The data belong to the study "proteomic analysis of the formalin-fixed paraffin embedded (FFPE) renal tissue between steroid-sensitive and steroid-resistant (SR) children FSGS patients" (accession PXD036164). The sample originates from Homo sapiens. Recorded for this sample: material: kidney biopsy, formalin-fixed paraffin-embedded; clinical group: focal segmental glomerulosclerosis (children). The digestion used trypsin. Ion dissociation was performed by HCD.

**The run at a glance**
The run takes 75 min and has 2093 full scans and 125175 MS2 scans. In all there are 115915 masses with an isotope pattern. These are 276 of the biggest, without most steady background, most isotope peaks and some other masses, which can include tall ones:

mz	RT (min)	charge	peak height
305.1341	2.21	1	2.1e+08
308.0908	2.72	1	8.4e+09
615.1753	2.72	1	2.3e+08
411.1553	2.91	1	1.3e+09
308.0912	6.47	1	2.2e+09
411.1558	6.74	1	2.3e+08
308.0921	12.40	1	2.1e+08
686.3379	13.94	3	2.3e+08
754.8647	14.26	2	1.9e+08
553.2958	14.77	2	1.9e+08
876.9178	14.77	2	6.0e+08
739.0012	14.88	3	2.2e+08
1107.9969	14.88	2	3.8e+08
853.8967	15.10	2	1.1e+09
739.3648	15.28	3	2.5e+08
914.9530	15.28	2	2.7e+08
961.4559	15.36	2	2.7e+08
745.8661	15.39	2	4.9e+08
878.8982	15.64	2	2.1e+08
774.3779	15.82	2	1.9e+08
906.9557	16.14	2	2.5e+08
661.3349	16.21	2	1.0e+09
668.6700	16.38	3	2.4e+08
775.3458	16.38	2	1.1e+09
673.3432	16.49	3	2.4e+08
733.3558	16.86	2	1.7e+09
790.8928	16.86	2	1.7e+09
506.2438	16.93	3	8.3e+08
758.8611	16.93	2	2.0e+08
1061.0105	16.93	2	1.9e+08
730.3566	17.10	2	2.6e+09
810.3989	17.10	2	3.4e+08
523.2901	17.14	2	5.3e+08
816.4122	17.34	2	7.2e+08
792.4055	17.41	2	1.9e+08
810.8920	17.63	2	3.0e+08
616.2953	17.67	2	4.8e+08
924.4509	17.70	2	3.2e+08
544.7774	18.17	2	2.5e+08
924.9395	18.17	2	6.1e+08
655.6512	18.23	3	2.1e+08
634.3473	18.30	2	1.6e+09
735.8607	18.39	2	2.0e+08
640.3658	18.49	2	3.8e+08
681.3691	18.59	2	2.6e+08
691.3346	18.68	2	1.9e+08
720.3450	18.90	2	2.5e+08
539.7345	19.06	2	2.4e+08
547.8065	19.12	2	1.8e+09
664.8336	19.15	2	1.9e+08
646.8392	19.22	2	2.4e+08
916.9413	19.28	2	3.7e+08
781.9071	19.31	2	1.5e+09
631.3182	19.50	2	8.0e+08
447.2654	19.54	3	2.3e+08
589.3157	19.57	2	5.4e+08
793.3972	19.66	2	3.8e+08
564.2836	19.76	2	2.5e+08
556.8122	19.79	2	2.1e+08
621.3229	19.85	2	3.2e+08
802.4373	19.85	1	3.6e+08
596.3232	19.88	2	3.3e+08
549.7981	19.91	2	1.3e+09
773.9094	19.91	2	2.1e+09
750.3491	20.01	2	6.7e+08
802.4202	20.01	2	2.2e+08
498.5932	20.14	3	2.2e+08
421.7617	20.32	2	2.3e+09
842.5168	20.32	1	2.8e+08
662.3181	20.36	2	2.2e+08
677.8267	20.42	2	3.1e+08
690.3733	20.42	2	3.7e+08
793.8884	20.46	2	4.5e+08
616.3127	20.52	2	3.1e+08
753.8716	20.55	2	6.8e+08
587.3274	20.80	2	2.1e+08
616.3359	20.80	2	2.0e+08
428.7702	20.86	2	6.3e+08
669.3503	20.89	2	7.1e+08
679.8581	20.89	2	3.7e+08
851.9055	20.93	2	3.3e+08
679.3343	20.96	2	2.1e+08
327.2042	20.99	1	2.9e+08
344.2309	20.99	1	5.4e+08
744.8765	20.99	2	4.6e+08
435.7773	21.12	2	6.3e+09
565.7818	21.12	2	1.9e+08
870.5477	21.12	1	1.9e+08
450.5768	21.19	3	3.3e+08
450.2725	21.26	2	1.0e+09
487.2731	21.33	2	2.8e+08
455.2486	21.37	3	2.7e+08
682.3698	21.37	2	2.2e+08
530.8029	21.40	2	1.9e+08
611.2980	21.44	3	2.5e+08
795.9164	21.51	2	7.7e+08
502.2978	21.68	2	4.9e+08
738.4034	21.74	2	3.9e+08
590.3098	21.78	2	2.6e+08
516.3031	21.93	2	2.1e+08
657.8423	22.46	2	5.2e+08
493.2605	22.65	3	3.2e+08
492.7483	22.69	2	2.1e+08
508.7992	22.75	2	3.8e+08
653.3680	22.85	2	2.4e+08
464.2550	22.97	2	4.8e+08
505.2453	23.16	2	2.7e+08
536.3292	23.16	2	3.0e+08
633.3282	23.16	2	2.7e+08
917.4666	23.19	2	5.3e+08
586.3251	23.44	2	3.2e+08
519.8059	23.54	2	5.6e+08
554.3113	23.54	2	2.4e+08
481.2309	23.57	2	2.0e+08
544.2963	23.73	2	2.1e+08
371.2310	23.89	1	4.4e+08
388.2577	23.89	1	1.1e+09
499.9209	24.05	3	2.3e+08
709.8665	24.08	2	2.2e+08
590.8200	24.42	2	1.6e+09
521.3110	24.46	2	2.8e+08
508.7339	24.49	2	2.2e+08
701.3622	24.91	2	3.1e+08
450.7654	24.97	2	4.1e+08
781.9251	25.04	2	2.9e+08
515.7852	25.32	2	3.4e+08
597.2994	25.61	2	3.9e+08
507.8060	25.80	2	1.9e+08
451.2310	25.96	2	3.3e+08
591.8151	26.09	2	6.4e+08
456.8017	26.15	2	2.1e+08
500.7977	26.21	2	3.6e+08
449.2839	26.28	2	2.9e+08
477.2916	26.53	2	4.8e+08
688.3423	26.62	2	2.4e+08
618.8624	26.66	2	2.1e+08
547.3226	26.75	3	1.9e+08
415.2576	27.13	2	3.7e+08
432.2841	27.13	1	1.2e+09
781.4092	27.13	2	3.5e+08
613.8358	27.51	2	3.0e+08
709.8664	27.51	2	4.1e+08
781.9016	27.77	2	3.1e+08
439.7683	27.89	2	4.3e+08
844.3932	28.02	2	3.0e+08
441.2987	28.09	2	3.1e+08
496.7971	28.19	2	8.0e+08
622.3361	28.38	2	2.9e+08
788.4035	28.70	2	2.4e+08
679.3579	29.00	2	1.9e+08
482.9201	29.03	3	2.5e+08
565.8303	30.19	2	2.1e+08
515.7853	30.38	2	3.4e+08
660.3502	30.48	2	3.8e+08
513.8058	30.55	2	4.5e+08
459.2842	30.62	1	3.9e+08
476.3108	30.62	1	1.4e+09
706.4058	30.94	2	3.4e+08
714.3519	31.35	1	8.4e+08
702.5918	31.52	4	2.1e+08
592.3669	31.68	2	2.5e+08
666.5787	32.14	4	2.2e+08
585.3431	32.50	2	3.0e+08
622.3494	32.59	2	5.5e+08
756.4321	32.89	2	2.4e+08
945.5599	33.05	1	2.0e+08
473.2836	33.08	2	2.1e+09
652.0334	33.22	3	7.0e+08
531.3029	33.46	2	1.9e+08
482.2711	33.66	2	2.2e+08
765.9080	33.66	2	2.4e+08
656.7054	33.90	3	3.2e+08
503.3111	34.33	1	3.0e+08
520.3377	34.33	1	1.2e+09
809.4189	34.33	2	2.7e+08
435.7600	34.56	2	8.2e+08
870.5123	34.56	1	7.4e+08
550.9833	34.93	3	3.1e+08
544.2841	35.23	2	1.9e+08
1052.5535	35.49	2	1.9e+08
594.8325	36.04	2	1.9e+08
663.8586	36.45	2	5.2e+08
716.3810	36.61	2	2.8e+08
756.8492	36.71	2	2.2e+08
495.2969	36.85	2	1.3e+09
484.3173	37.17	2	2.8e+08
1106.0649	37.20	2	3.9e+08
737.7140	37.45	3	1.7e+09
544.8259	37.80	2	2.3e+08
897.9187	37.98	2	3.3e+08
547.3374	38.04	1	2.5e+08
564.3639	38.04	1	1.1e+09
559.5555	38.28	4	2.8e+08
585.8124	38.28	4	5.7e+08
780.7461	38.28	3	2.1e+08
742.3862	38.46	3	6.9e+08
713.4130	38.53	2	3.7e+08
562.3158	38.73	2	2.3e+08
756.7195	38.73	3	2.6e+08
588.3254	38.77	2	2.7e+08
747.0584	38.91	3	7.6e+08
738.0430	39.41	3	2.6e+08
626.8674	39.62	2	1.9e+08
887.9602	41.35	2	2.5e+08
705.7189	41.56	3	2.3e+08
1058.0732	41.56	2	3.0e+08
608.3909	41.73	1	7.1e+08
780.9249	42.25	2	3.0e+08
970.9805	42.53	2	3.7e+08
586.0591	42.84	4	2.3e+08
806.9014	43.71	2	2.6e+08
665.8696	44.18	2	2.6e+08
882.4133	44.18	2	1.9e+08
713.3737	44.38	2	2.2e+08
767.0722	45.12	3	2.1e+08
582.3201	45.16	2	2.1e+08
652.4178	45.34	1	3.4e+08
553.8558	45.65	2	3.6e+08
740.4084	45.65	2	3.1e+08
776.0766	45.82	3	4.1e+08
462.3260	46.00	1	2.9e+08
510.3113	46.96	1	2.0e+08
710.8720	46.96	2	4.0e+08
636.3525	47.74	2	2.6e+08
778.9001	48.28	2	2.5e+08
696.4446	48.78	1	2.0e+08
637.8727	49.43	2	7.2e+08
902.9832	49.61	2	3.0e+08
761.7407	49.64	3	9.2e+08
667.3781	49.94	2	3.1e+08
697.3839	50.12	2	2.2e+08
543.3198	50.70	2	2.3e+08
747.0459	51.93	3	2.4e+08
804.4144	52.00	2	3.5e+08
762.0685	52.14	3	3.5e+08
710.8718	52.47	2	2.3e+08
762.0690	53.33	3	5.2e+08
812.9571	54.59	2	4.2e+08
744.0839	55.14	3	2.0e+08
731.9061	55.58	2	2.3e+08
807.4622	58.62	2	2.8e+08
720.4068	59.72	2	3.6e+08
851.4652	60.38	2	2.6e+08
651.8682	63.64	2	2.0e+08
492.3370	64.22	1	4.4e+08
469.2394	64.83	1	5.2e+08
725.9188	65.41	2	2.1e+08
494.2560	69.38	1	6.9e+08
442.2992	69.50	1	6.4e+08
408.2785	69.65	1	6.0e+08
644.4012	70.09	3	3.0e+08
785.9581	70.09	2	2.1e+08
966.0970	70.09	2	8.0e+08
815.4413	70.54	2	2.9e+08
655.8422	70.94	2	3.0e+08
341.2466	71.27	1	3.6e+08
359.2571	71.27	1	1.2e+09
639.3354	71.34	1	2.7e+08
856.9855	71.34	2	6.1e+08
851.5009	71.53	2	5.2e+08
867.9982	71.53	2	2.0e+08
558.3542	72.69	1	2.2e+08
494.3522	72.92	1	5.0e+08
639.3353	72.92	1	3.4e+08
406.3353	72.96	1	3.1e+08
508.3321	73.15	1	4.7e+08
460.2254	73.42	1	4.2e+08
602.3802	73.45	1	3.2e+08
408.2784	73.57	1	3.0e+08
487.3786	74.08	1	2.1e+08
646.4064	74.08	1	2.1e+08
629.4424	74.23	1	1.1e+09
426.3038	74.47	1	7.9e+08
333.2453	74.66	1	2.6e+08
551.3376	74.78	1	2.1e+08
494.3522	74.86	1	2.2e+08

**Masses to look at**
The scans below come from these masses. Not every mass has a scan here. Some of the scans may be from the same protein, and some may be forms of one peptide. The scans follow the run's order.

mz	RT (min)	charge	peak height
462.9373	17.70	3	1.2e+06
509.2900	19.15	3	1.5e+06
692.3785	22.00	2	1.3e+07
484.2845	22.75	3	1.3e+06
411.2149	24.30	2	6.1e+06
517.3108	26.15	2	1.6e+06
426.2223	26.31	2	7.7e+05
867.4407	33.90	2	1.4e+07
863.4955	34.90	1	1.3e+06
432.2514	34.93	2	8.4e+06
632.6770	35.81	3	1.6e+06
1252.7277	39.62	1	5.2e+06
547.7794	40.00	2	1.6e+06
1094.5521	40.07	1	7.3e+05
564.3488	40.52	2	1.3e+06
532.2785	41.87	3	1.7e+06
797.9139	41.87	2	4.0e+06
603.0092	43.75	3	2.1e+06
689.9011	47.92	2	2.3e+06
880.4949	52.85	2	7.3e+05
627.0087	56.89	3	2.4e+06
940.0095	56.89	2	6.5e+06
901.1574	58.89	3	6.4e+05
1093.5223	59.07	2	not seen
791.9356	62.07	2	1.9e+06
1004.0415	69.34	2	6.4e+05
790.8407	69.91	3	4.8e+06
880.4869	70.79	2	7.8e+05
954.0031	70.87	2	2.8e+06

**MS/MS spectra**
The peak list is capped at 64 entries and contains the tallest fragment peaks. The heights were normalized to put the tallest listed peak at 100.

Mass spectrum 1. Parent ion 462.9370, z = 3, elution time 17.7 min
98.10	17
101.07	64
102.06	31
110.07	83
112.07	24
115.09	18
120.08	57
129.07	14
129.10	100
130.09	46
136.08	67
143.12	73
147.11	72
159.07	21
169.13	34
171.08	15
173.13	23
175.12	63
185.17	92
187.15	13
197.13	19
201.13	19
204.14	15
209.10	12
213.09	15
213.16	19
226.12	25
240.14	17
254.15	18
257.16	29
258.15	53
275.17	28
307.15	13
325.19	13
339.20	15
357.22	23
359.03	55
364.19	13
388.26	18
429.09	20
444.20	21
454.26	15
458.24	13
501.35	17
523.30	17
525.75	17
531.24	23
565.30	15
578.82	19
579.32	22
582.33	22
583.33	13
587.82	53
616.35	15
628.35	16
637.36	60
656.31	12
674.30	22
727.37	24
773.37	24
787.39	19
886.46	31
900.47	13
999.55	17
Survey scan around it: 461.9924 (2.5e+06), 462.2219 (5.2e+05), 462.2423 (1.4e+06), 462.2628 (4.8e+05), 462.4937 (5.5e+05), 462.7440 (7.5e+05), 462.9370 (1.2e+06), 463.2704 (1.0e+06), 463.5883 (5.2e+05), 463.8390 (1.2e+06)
Likeliest peptide: LVEK(me)GETDLIQK (50%); alternatively LVEKGE(me)TDLIQK (20%); alternatively LVEKGETD(me)LIQK (15%); alternatively something unlisted (15%)
What each peak is for the leading candidate: [(101.07, "Q immonium"), (102.06, "E immonium"), (129.10, "y1-H2O"), (130.09, "y1-NH3"), (147.11, "y1"), (185.17, "a2"), (213.16, "b2"), (257.16, "y2-H2O"), (258.15, "y2-NH3"), (275.17, "y2"), (388.26, "y3"), (501.35, "y4"), (523.30, "y9(2+)"), (578.82, "y10-H2O(2+)"), (579.32, "y10-NH3(2+)"), (587.82, "y10(2+)"), (628.35, "y11-H2O(2+)"), (637.36, "y11(2+)"), (886.46, "b8"), (999.55, "b9")]

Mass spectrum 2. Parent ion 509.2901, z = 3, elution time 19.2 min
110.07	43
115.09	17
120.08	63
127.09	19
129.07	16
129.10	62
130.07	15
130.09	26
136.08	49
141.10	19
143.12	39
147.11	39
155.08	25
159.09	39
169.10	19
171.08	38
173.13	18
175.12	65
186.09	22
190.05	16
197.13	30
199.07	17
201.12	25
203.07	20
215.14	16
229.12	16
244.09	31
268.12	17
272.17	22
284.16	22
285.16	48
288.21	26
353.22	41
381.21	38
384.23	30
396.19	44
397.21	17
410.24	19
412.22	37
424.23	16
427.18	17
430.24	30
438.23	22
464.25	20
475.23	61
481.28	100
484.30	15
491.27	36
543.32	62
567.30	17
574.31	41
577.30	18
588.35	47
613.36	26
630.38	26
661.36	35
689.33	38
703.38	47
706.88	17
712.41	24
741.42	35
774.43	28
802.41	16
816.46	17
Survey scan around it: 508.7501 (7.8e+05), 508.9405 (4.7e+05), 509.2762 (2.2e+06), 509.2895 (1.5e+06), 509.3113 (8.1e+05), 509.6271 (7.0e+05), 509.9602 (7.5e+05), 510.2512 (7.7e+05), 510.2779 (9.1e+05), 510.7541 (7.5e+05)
Likeliest peptide: K(me)VIEEQLEPAVEK (35%); alternatively something unlisted (65%)
What each peak is: [(129.10, "y1-H2O"), (130.07, "y2-NH3(2+)"), (130.09, "y1-NH3"), (147.11, "y1"), (543.32, "y5"), (567.30, "b10-H2O(2+)"), (613.36, "b5"), (741.42, "b6")]

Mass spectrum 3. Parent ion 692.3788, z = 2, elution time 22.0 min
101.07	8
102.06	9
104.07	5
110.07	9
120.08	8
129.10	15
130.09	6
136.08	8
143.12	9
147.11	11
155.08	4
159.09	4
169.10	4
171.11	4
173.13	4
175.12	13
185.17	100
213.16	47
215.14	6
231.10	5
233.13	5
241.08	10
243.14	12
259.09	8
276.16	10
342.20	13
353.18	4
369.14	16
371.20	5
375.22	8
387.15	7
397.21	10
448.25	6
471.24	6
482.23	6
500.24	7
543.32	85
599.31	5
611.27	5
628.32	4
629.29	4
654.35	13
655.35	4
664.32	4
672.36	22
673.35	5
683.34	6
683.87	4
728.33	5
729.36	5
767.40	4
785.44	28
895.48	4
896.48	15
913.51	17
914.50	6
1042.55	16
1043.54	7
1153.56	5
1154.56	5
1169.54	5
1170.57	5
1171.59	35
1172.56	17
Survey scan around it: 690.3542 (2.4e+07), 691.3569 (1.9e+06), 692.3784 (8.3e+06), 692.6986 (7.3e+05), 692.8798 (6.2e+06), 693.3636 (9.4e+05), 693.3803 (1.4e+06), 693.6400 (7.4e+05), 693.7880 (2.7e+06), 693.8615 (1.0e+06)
Likeliest peptide: VIEEQLEPAVEK (99%)
What each peak is: [(101.07, "Q immonium"), (102.06, "E immonium"), (129.10, "y1-H2O"), (130.09, "y1-NH3"), (143.12, "internal AV-CO"), (147.11, "y1"), (169.10, "internal PA"), (171.11, "internal AV"), (185.17, "a2"), (213.16, "b2"), (215.14, "internal IE-CO"), (231.10, "internal EE-CO"), (241.08, "internal EE-H2O"), (243.14, "internal IE"), (259.09, "internal EE"), (276.16, "y2"), (342.20, "b3"), (353.18, "internal EQL-H2O"), (371.20, "internal EQL"), (375.22, "y3"), (387.15, "internal EEQ"), (397.21, "internal EPAV"), (448.25, "y8-H2O(2+)"), (471.24, "b4"), (500.24, "internal IEEQ"), (543.32, "y5"), (599.31, "b5"), (654.35, "y6-H2O"), (672.36, "y6"), (683.87, "parent-NH3(2+)"), (785.44, "y7"), (895.48, "y8-H2O"), (896.48, "y8-NH3"), (913.51, "y8"), (1042.55, "y9"), (1153.56, "y10-H2O"), (1154.56, "y10-NH3"), (1171.59, "y10")]

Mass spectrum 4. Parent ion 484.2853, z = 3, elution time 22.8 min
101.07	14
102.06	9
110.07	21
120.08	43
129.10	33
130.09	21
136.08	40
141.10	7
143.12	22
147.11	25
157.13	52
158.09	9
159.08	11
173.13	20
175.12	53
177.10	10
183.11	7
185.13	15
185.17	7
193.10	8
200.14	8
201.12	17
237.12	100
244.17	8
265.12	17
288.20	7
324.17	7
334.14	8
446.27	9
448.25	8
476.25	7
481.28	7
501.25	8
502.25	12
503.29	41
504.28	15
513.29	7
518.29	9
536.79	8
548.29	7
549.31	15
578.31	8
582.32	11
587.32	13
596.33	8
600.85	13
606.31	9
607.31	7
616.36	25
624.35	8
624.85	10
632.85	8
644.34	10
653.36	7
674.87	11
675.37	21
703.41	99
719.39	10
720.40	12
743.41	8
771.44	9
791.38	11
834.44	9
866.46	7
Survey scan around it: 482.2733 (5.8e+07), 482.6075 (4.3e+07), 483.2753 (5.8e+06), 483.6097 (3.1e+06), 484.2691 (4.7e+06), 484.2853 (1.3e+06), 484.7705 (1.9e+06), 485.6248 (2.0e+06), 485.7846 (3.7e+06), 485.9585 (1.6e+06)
Likeliest peptide: unidentified

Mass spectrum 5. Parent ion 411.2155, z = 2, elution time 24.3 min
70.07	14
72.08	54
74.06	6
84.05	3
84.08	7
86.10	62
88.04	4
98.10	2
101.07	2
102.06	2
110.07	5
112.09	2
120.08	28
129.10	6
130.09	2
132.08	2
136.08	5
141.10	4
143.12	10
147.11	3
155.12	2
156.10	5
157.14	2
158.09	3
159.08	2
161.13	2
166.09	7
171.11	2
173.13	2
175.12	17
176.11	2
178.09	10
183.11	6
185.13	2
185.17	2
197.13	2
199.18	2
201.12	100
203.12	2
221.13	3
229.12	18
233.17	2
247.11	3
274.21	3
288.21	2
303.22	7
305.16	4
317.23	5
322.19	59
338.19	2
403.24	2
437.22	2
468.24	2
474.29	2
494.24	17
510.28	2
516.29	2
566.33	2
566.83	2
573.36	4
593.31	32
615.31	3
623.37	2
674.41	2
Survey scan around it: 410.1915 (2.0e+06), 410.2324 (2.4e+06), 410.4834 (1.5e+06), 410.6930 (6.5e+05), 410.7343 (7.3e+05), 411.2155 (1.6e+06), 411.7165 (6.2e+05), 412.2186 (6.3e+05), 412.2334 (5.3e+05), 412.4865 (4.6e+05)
Likeliest peptide: DIVGDFR (98%)
What each peak is: [(72.08, "V immonium"), (86.10, "L/I immonium"), (88.04, "a1"), (112.09, "R-NH3 immonium"), (120.08, "F immonium"), (158.09, "y1-NH3"), (175.12, "y1"), (201.12, "a2"), (229.12, "b2"), (305.16, "y2-NH3"), (322.19, "y2"), (437.22, "y3"), (494.24, "y4"), (593.31, "y5")]

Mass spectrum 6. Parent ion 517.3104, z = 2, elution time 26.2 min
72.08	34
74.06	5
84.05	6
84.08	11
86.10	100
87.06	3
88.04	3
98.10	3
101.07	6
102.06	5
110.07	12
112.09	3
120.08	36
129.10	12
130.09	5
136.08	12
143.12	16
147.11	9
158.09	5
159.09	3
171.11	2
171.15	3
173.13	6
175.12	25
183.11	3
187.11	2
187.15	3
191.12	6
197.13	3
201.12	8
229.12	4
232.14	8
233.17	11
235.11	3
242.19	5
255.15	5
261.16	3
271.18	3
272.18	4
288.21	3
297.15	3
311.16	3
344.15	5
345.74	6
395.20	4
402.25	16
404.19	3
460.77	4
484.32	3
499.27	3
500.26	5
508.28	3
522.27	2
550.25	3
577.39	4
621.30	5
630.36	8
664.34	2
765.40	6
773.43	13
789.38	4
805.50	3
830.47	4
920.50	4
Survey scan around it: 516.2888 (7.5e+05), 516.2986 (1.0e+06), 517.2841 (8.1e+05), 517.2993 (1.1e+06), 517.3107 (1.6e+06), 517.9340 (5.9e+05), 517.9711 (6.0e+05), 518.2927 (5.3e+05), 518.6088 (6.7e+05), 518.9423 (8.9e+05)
Likeliest peptide: LDDLFLK(me)R (60%); alternatively something unlisted (40%)
What each peak is: [(86.10, "L/I immonium"), (88.04, "D immonium"), (120.08, "F immonium"), (158.09, "y1-NH3"), (175.12, "y1"), (201.12, "a2"), (229.12, "b2"), (344.15, "b3"), (345.74, "y5(2+)"), (460.77, "y7(2+)"), (577.39, "y4"), (805.50, "y6")]

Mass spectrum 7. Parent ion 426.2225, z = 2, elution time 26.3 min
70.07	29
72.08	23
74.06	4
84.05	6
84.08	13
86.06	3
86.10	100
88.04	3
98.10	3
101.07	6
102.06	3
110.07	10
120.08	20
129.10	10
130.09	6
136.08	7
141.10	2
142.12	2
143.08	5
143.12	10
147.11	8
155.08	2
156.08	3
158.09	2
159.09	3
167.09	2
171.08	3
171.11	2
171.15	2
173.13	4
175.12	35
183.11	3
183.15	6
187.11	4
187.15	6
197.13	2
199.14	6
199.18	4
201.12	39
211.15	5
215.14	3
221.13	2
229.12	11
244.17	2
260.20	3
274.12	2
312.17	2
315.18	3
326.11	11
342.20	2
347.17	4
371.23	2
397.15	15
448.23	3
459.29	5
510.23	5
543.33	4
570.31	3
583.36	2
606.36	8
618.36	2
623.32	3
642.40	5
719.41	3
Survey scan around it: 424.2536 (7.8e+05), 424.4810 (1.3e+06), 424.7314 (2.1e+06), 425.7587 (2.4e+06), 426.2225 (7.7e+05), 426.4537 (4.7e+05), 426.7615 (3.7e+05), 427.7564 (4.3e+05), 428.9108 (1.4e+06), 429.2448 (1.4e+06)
Likeliest peptide: DILIAC(triox)R (90%)
What each peak is: [(86.10, "L/I immonium"), (88.04, "a1"), (158.09, "y1-NH3"), (175.12, "y1"), (201.12, "a2"), (229.12, "b2"), (326.11, "y2"), (342.20, "b3"), (397.15, "y3"), (510.23, "y4"), (623.32, "y5")]

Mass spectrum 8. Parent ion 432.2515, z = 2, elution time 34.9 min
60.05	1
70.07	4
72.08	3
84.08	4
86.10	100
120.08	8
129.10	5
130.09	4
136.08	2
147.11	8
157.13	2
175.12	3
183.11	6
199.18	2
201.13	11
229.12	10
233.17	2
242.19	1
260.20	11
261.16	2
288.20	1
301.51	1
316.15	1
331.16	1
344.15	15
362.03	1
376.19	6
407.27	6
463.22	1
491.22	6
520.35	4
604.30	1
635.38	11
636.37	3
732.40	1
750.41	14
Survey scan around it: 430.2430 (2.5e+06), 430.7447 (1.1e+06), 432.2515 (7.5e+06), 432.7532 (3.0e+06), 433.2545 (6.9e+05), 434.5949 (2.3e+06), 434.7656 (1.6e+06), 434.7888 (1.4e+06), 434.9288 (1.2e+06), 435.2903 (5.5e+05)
Likeliest peptide: LDDLFLK (99%)
What each peak is: [(84.08, "K-NH3 immonium"), (86.10, "L/I immonium"), (120.08, "F immonium"), (129.10, "y1-H2O"), (130.09, "y1-NH3"), (147.11, "y1"), (201.13, "a2"), (229.12, "b2"), (233.17, "internal LF-CO"), (242.19, "y2-H2O"), (260.20, "y2"), (261.16, "internal LF"), (316.15, "a3"), (344.15, "b3"), (376.19, "internal DLF"), (407.27, "y3"), (491.22, "internal DDLF"), (520.35, "y4"), (604.30, "b5"), (635.38, "y5"), (732.40, "y6-H2O"), (750.41, "y6")]

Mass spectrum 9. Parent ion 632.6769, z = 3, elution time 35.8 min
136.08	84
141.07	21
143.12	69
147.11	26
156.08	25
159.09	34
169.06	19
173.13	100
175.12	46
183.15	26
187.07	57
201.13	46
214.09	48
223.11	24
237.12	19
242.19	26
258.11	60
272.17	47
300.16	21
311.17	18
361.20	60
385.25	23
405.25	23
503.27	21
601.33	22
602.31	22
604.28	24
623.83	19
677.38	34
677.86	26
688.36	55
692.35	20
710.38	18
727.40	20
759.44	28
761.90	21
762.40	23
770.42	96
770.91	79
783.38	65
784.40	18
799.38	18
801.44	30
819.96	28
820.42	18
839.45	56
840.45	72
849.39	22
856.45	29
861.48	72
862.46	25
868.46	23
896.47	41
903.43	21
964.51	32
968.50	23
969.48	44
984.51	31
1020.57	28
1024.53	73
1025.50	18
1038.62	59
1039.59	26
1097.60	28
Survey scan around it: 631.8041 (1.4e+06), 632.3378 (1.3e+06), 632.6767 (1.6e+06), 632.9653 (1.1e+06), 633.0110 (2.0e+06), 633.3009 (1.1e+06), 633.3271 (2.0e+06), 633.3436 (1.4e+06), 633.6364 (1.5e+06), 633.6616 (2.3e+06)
Likeliest peptide: ADAVWNK(me)IQEENVIPR (85%); alternatively something unlisted (15%)
What each peak is: [(159.09, "W immonium"), (169.06, "b2-H2O"), (175.12, "y1"), (187.07, "b2"), (258.11, "b3"), (272.17, "y2"), (385.25, "y3"), (677.38, "y11(2+)"), (710.38, "y6-NH3"), (727.40, "y6"), (761.90, "y12-NH3(2+)"), (762.40, "y12-NH3(2+) M+1"), (770.42, "y12(2+)"), (819.96, "y13(2+)"), (856.45, "y7"), (984.51, "y8"), (1097.60, "y9")]

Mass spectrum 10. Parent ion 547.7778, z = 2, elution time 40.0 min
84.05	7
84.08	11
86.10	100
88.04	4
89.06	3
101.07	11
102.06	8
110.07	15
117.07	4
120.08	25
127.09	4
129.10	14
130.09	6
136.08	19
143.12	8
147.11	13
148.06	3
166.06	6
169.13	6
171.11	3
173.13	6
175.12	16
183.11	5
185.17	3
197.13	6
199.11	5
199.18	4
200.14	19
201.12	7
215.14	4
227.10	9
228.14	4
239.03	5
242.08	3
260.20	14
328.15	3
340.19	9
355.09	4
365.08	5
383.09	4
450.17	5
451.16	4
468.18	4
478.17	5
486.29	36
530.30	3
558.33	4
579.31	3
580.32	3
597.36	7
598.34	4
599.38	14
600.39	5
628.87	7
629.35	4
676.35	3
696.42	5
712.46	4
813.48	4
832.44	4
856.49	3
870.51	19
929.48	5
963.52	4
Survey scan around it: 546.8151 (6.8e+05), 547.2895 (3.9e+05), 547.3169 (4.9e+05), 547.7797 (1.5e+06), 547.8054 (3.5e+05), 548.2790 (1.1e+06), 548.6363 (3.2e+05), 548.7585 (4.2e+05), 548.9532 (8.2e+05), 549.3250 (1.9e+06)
Likeliest peptide: SC(triox)GSLLPELK (90%)
What each peak is: [(84.05, "E-H2O immonium"), (84.08, "K-NH3 immonium"), (86.10, "L/I immonium"), (102.06, "E immonium"), (129.10, "y1-H2O"), (130.09, "y1-NH3"), (147.11, "y1"), (239.03, "b2"), (260.20, "y2"), (340.19, "internal LPE"), (355.09, "a4"), (365.08, "b4-H2O"), (383.09, "b4"), (478.17, "b5-H2O"), (486.29, "y4"), (599.38, "y5"), (712.46, "y6")]

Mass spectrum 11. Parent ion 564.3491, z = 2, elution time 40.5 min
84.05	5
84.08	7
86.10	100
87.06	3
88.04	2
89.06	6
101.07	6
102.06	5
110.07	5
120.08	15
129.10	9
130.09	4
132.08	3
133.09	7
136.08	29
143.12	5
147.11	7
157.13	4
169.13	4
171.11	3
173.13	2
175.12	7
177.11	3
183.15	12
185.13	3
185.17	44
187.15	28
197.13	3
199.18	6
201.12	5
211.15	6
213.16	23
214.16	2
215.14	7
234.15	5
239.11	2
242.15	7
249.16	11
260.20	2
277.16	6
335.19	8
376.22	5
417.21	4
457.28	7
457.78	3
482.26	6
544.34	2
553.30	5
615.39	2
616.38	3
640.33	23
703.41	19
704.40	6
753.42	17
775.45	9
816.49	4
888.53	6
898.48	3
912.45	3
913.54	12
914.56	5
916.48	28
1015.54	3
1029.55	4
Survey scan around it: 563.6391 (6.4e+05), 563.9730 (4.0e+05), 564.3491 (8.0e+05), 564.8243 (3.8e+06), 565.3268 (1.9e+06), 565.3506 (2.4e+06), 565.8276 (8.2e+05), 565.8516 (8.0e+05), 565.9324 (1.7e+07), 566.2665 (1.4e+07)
Likeliest peptide: TLPISLQSIR (80%); alternatively something unlisted (20%)
What each peak is: [(84.05, "Q-NH3 immonium"), (86.10, "L/I immonium"), (101.07, "Q immonium"), (175.12, "y1"), (187.15, "a2"), (197.13, "b2-H2O"), (215.14, "b2"), (457.28, "y8(2+)"), (616.38, "y5"), (703.41, "y6"), (816.49, "y7"), (913.54, "y8")]

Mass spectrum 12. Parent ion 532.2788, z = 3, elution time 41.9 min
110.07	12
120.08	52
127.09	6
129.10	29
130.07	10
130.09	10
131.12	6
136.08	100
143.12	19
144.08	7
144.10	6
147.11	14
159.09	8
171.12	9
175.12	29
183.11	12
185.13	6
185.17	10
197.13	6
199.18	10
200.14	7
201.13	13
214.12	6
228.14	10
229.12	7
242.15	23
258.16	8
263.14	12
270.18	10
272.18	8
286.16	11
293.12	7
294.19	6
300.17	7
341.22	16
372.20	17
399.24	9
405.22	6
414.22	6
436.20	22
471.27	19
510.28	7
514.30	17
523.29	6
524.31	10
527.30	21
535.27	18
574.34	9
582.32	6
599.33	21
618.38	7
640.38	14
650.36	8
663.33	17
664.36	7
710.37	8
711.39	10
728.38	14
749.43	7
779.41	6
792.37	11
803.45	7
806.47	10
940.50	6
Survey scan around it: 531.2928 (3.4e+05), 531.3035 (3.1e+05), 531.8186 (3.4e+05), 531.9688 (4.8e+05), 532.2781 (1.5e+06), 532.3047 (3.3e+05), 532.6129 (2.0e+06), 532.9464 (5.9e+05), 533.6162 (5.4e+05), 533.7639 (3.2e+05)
Likeliest peptide: IQVWLYEQVNM(ox)R (99%)
What each peak is: [(136.08, "Y immonium"), (159.09, "W immonium"), (175.12, "y1"), (242.15, "b2"), (258.16, "y2-CH4SO"), (341.22, "b3"), (372.20, "y3-CH4SO"), (436.20, "y3"), (510.28, "b4-NH3"), (527.30, "b4"), (535.27, "y4"), (599.33, "y5-CH4SO"), (640.38, "b5"), (663.33, "y5"), (792.37, "y6"), (803.45, "b6")]

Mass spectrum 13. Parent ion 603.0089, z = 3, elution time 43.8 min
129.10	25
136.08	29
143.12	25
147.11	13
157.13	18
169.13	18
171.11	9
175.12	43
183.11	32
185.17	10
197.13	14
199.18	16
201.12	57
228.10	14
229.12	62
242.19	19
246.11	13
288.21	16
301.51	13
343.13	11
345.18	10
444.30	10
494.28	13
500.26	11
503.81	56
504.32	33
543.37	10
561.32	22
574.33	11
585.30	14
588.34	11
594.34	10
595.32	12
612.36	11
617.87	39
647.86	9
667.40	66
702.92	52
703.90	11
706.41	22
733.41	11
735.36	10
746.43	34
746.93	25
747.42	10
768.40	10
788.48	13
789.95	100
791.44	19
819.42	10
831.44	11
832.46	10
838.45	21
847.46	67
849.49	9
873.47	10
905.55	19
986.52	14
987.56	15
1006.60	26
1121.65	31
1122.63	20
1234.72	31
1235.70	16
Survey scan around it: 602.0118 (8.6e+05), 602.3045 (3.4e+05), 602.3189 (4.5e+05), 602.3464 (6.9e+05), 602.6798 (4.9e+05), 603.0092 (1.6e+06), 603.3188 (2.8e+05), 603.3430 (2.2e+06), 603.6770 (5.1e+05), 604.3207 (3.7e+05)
Likeliest peptide: LDSSAVLDTGK(me)YVGLVR (85%); alternatively something unlisted (15%)
What each peak is: [(136.08, "Y immonium"), (143.12, "internal AV-CO"), (171.11, "internal AV"), (175.12, "y1"), (201.12, "a2"), (228.10, "internal SSA-H2O"), (229.12, "b2"), (246.11, "internal SSA"), (345.18, "internal SSAV"), (444.30, "y4"), (503.81, "y9(2+)"), (543.37, "y5"), (561.32, "y10(2+)"), (617.87, "y11(2+)"), (667.40, "y12(2+)"), (702.92, "y13(2+)"), (746.43, "y14(2+)"), (789.95, "y15(2+)"), (838.45, "y16-H2O(2+)"), (847.46, "y16(2+)"), (1006.60, "y9"), (1121.65, "y10"), (1234.72, "y11")]

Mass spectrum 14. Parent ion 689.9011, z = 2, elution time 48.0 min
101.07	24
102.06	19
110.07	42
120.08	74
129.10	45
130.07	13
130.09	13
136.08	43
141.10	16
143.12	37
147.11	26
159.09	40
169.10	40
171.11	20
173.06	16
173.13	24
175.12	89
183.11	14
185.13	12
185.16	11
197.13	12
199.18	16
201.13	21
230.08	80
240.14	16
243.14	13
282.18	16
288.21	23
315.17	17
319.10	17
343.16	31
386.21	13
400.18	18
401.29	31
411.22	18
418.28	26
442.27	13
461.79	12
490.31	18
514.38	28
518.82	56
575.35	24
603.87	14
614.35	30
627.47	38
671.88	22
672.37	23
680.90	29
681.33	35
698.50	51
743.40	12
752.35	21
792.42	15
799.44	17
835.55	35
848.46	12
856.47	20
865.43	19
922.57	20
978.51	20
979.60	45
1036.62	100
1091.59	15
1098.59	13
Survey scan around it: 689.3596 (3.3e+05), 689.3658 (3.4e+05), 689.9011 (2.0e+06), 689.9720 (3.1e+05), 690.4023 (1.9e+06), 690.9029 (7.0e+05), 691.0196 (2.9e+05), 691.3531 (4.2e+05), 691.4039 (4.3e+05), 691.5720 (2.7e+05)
Likeliest peptide: (fo)-SGGLGGSHALLLLR (85%); alternatively something unlisted (15%)
What each peak is: [(110.07, "H immonium"), (143.12, "internal GL-CO"), (171.11, "internal GL"), (173.06, "b2"), (175.12, "y1"), (185.13, "internal AL"), (230.08, "b3"), (288.21, "y2"), (315.17, "a4"), (343.16, "b4"), (400.18, "b5"), (401.29, "y3"), (418.28, "y7(2+)"), (461.79, "y8(2+)"), (490.31, "y9(2+)"), (518.82, "y10(2+)"), (575.35, "y11(2+)"), (603.87, "y12(2+)"), (627.47, "y5"), (680.90, "parent-H2O(2+)"), (698.50, "y6"), (835.55, "y7"), (865.43, "b10"), (922.57, "y8"), (978.51, "b11"), (979.60, "y9"), (1036.62, "y10"), (1091.59, "b12")]

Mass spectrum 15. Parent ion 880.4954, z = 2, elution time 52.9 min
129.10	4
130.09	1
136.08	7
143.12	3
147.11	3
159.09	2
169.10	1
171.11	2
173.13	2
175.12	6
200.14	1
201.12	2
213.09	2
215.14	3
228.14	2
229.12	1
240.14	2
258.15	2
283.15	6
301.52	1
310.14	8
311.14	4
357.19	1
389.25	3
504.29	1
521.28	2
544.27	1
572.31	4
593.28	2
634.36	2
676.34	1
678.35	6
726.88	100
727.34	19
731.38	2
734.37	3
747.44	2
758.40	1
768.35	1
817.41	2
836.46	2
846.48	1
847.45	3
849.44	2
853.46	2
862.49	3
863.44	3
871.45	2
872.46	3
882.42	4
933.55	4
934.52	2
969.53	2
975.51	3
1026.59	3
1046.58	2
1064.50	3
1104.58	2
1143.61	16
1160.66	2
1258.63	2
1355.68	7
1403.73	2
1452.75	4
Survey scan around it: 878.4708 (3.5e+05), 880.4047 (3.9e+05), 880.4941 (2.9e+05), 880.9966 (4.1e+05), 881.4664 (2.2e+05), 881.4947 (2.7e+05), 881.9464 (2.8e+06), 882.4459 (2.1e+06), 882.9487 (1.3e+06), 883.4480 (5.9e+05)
Likeliest peptide: LGSVNENLSVLLM(ox)AK(fo)K (35%); alternatively something unlisted (65%)
What each peak is: [(129.10, "y1-H2O"), (130.09, "y1-NH3"), (143.12, "a2"), (147.11, "y1"), (171.11, "b2"), (240.14, "b3-H2O"), (258.15, "b3"), (521.28, "y4"), (634.36, "y5"), (747.44, "y6"), (933.55, "y8"), (1160.66, "y10"), (1403.73, "y12")]

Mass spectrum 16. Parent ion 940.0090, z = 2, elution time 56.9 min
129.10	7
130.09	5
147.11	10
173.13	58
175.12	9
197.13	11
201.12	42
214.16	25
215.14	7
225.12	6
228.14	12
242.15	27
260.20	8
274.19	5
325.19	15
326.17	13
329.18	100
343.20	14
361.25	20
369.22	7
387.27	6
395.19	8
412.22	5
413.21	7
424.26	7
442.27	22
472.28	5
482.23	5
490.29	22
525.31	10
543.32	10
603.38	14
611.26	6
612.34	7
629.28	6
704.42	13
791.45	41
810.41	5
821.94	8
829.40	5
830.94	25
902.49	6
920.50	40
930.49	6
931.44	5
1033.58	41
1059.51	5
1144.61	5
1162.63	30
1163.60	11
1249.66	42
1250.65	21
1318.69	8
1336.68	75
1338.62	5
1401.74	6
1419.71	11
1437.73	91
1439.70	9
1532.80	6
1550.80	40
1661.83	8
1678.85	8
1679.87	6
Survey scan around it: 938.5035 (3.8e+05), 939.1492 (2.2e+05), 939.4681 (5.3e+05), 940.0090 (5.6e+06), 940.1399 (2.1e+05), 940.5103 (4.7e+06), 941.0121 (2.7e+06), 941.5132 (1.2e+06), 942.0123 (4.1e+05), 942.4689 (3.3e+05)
Likeliest peptide: TVQLTSSELESTLETLK (99%)
What each peak is: [(129.10, "y1-H2O"), (130.09, "y1-NH3"), (147.11, "y1"), (173.13, "a2"), (197.13, "internal LT-H2O"), (201.12, "b2"), (214.16, "internal QL-CO"), (215.14, "internal LT"), (228.14, "internal VQ"), (242.15, "internal QL"), (260.20, "y2"), (325.19, "internal QLT-H2O"), (329.18, "b3"), (343.20, "internal QLT"), (361.25, "y3"), (424.26, "b4-H2O"), (442.27, "b4"), (472.28, "y4-H2O"), (490.29, "y4"), (525.31, "b5-H2O"), (543.32, "b5"), (603.38, "y5"), (612.34, "b6-H2O"), (704.42, "y6"), (791.45, "y7"), (829.40, "b8-NH3"), (830.94, "y15-H2O(2+)"), (902.49, "y8-H2O"), (920.50, "y8"), (1033.58, "y9"), (1144.61, "y10-H2O"), (1162.63, "y10"), (1249.66, "y11"), (1318.69, "y12-H2O"), (1336.68, "y12"), (1419.71, "y13-H2O"), (1437.73, "y13"), (1532.80, "y14-H2O"), (1550.80, "y14"), (1661.83, "y15-NH3")]

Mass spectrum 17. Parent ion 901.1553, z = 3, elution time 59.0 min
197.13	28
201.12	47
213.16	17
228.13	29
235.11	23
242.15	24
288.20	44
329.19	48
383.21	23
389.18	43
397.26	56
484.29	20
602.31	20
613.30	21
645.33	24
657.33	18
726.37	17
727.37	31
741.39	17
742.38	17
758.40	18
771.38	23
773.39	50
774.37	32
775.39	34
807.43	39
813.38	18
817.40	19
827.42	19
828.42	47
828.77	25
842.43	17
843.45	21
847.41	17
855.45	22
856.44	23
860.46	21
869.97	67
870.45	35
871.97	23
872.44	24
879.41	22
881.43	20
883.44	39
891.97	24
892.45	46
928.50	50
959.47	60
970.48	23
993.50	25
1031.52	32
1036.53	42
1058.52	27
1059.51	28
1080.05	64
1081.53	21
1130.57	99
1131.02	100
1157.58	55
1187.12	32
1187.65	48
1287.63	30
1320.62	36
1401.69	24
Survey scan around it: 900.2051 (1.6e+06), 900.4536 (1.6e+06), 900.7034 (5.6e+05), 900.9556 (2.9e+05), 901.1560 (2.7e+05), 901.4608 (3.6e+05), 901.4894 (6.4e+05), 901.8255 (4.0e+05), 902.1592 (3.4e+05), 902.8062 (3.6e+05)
Likeliest peptide: TVQLTSSELESTLETLK(me)AENQPIR (25%); alternatively TVQLTSSELESTLE(me)TLKAENQPIR (10%); alternatively something unlisted (65%)
What each peak is for the leading candidate: [(201.12, "b2"), (288.20, "y2"), (329.19, "b3"), (807.43, "y14(2+)"), (827.42, "y7"), (828.42, "b8-H2O"), (871.97, "y15(2+)"), (928.50, "y16(2+)"), (1036.53, "y18(2+)"), (1080.05, "y19(2+)"), (1130.57, "y20(2+)"), (1157.58, "b11-H2O"), (1187.12, "y21(2+)")]

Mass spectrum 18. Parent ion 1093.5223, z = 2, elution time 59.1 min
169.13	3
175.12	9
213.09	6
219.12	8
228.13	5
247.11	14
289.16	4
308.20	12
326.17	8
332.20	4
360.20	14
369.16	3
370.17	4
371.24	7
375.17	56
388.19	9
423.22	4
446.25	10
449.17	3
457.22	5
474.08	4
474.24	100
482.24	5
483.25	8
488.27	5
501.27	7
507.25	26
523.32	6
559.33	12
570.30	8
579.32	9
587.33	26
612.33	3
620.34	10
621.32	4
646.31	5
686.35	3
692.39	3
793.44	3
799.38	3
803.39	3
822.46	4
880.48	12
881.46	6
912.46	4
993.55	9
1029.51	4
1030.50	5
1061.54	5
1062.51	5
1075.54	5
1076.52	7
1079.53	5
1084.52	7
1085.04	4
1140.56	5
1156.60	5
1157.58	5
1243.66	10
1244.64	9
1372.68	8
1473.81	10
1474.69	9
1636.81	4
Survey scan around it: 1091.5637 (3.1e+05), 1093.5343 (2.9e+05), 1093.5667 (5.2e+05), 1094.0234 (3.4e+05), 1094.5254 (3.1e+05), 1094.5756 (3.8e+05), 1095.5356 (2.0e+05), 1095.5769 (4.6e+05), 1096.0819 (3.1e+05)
Likeliest peptide: unidentified

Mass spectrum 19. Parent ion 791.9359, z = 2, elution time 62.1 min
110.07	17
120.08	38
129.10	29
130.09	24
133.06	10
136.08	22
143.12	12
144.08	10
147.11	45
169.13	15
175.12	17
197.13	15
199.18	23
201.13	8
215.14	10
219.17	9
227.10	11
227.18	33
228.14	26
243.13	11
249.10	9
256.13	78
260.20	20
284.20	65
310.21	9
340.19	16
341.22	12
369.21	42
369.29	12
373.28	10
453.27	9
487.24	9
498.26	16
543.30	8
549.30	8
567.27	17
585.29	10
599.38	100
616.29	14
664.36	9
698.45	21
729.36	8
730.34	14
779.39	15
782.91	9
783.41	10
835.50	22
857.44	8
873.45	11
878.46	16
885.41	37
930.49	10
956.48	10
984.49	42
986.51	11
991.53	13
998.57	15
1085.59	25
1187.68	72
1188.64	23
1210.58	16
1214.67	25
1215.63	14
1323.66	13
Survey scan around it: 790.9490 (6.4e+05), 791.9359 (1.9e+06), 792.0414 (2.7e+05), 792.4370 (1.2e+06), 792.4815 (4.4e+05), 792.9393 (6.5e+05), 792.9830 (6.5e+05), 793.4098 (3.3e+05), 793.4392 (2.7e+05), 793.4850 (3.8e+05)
Likeliest peptide: (fo)-NLLESYHVPELIK (90%)
What each peak is: [(110.07, "H immonium"), (129.10, "y1-H2O"), (130.09, "y1-NH3"), (136.08, "Y immonium"), (147.11, "y1"), (169.13, "internal VP-CO"), (197.13, "internal VP"), (199.18, "internal LL-CO"), (215.14, "internal LE-CO"), (227.10, "internal PE"), (227.18, "internal LL"), (228.14, "a2"), (243.13, "internal LE"), (256.13, "b2"), (260.20, "y2"), (341.22, "a3"), (373.28, "y3"), (453.27, "internal PELI"), (498.26, "b4"), (543.30, "y9(2+)"), (567.27, "b5-H2O"), (585.29, "b5"), (599.38, "y5"), (664.36, "y11(2+)"), (698.45, "y6"), (730.34, "b6-H2O"), (782.91, "parent-H2O(2+)"), (783.41, "parent-NH3(2+)"), (835.50, "y7"), (885.41, "b7"), (984.49, "b8"), (998.57, "y8"), (1085.59, "y9"), (1210.58, "b10"), (1323.66, "b11")]

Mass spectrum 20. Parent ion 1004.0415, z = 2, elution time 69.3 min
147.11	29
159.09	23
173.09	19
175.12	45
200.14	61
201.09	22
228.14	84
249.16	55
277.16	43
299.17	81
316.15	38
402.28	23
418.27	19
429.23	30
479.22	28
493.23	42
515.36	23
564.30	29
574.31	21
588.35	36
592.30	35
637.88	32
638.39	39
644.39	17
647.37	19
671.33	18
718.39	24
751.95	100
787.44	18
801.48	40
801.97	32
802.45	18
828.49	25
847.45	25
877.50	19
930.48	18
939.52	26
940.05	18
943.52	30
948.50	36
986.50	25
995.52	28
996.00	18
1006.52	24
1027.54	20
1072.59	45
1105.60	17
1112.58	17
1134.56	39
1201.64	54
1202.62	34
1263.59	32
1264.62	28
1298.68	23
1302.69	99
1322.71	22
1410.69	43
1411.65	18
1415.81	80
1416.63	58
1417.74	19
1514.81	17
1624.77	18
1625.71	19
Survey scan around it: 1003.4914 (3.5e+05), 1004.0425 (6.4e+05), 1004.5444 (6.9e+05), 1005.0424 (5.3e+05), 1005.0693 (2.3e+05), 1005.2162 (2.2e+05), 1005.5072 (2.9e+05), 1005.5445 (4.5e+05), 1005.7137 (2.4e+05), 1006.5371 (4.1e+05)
Likeliest peptide: no peptide assigned

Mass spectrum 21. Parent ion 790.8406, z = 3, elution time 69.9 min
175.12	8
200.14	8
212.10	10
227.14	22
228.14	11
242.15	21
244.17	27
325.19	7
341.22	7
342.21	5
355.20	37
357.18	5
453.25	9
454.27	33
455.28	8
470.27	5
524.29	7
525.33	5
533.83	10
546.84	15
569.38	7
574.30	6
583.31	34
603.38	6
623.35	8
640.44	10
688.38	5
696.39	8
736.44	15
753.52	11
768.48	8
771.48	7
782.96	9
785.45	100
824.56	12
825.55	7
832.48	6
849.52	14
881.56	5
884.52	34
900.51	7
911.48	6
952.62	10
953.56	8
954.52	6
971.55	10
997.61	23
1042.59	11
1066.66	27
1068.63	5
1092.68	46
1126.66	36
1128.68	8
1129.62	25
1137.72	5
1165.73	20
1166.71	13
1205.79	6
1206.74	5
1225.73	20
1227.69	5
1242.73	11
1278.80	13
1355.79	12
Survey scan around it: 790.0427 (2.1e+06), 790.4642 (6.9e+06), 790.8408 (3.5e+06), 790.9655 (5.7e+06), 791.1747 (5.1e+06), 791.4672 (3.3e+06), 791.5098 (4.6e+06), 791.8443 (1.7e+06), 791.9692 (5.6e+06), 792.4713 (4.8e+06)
Likeliest peptide: LLGK(me2)VTIAQGGVLPNIQAVLLPK (35%); alternatively something unlisted (65%)
What each peak is: [(227.14, "y2-NH3"), (244.17, "y2"), (453.25, "internal PNIQ"), (525.33, "b11-NH3(2+)"), (533.83, "b11(2+)"), (546.84, "y10(2+)"), (603.38, "y11(2+)"), (623.35, "internal PNIQAV"), (640.44, "b6"), (753.52, "b7"), (824.56, "b8"), (881.56, "y8"), (952.62, "b9"), (1066.66, "b11"), (1092.68, "y10"), (1165.73, "b12"), (1205.79, "y11"), (1278.80, "b13")]

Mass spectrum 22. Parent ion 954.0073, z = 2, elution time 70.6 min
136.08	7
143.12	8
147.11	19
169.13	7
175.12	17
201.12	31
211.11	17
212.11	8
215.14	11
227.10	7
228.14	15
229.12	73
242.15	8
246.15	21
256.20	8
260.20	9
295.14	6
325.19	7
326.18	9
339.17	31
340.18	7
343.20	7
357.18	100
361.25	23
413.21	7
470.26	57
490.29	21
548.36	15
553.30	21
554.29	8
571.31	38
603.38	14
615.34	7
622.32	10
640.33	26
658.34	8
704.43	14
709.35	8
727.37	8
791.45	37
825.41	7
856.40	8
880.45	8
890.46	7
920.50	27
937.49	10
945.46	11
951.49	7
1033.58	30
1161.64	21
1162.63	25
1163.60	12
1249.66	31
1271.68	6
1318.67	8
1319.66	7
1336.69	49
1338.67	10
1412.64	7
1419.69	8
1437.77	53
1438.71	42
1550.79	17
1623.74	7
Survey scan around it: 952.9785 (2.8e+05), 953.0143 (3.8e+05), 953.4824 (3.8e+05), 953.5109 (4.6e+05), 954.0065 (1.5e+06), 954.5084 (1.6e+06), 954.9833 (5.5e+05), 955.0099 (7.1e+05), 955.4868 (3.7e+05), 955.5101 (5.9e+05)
Compared with scan 16, the neutral mass is about 28.00 Da heavier. The peaks in common include that scan's y5, y6, y7, y8, y9, y10, y11 and y12. Moved by the same mass: scan 16's b2 to 229.12, b3 to 357.18, b4 to 470.26, b5 to 571.31.
Likeliest peptide: (fo)-TVQLTSSELESTLETLK (85%); alternatively something unlisted (15%)
What each peak is: [(147.11, "y1"), (201.12, "a2"), (211.11, "b2-H2O"), (228.14, "internal VQ"), (229.12, "b2"), (242.15, "internal QL"), (260.20, "y2"), (325.19, "internal QLT-H2O"), (339.17, "b3-H2O"), (343.20, "internal QLT"), (357.18, "b3"), (361.25, "y3"), (470.26, "b4"), (490.29, "y4"), (553.30, "b5-H2O"), (554.29, "b5-NH3"), (571.31, "b5"), (603.38, "y5"), (640.33, "b6-H2O"), (658.34, "b6"), (704.43, "y6"), (727.37, "b7-H2O"), (791.45, "y7"), (856.40, "b8-H2O"), (920.50, "y8"), (1033.58, "y9"), (1162.63, "y10"), (1249.66, "y11"), (1318.67, "y12-H2O"), (1319.66, "y12-NH3"), (1336.69, "y12")]

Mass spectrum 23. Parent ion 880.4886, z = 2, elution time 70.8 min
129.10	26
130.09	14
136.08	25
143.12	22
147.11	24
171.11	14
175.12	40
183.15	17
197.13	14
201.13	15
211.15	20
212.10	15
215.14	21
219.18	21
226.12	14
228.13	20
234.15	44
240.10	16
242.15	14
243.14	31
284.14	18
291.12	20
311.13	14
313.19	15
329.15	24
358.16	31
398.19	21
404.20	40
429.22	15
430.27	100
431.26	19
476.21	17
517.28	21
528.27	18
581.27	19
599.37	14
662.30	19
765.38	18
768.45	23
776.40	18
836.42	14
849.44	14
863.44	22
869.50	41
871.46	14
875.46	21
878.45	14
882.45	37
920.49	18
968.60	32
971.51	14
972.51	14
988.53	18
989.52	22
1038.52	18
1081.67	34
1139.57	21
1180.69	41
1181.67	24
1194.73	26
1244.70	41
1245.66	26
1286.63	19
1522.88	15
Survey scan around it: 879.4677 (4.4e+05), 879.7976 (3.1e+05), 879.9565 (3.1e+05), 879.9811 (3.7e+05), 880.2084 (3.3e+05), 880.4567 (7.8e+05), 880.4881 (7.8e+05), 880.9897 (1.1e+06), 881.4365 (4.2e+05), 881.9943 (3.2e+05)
Likeliest peptide: LEDVALQILLAC(triox)PVSK (90%)
What each peak is: [(129.10, "y1-H2O"), (130.09, "y1-NH3"), (147.11, "y1"), (215.14, "a2"), (234.15, "y2"), (243.14, "b2"), (313.19, "internal ALQ"), (358.16, "b3"), (430.27, "y4"), (528.27, "b5"), (581.27, "y5"), (765.38, "y7"), (871.46, "parent-H2O(2+)"), (878.45, "y8")]

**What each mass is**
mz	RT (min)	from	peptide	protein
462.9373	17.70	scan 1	LVEK(me)GETDLIQK (site uncertain)	LRPPRC
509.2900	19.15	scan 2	K(me)VIEEQLEPAVEK (only a guess)	LRPPRC, if the peptide is right
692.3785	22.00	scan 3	VIEEQLEPAVEK	LRPPRC
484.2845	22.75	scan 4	no label	-
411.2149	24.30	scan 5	DIVGDFR	ENOSF1
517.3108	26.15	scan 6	LDDLFLK(me)R (uncertain)	LRPPRC, if the peptide is right
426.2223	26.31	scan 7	DILIAC(triox)R	LRPPRC
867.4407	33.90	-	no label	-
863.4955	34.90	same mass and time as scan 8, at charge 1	LDDLFLK	LRPPRC
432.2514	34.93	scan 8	LDDLFLK	LRPPRC
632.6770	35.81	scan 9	ADAVWNK(me)IQEENVIPR	LRPPRC
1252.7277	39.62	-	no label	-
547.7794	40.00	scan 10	SC(triox)GSLLPELK	LRPPRC
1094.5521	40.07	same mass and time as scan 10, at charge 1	SC(triox)GSLLPELK	LRPPRC
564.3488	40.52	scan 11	TLPISLQSIR (uncertain)	LRPPRC, if the peptide is right
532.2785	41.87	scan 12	IQVWLYEQVNM(ox)R	SNRPE
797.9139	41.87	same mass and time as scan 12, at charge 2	IQVWLYEQVNM(ox)R	SNRPE
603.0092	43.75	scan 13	LDSSAVLDTGK(me)YVGLVR	LRPPRC
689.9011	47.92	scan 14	(fo)-SGGLGGSHALLLLR	LRPPRC
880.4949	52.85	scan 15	LGSVNENLSVLLM(ox)AK(fo)K (only a guess)	ENOSF1, if the peptide is right
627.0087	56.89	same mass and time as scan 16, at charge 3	TVQLTSSELESTLETLK	LRPPRC
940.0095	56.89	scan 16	TVQLTSSELESTLETLK	LRPPRC
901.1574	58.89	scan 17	TVQLTSSELESTLETLK(me)AENQPIR (only a guess)	LRPPRC, if the peptide is right
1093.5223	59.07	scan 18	no label	-
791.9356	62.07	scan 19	(fo)-NLLESYHVPELIK	LRPPRC
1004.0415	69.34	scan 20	no label	-
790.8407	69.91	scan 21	LLGK(me2)VTIAQGGVLPNIQAVLLPK (only a guess)	H2AC7 (or a close relative), if the peptide is right
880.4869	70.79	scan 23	LEDVALQILLAC(triox)PVSK	LRPPRC
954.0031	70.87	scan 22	(fo)-TVQLTSSELESTLETLK	LRPPRC

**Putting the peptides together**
- Scans 1, 3, 7, 8, 9, 10, 13, 14, 16, 19, 22 and 23: 11 peptides of Leucine-rich PPR motif-containing protein, mitochondrial (LRPPRC, P42704). These scans cover residues 115-138, 350-365, 628-640, 656-672, 740-756, 865-876, 974-989, 1038-1044, 1225-1236 and 1351-1357 of its 1394 residues. Scans 2, 6, 11 and 17 may belong here too.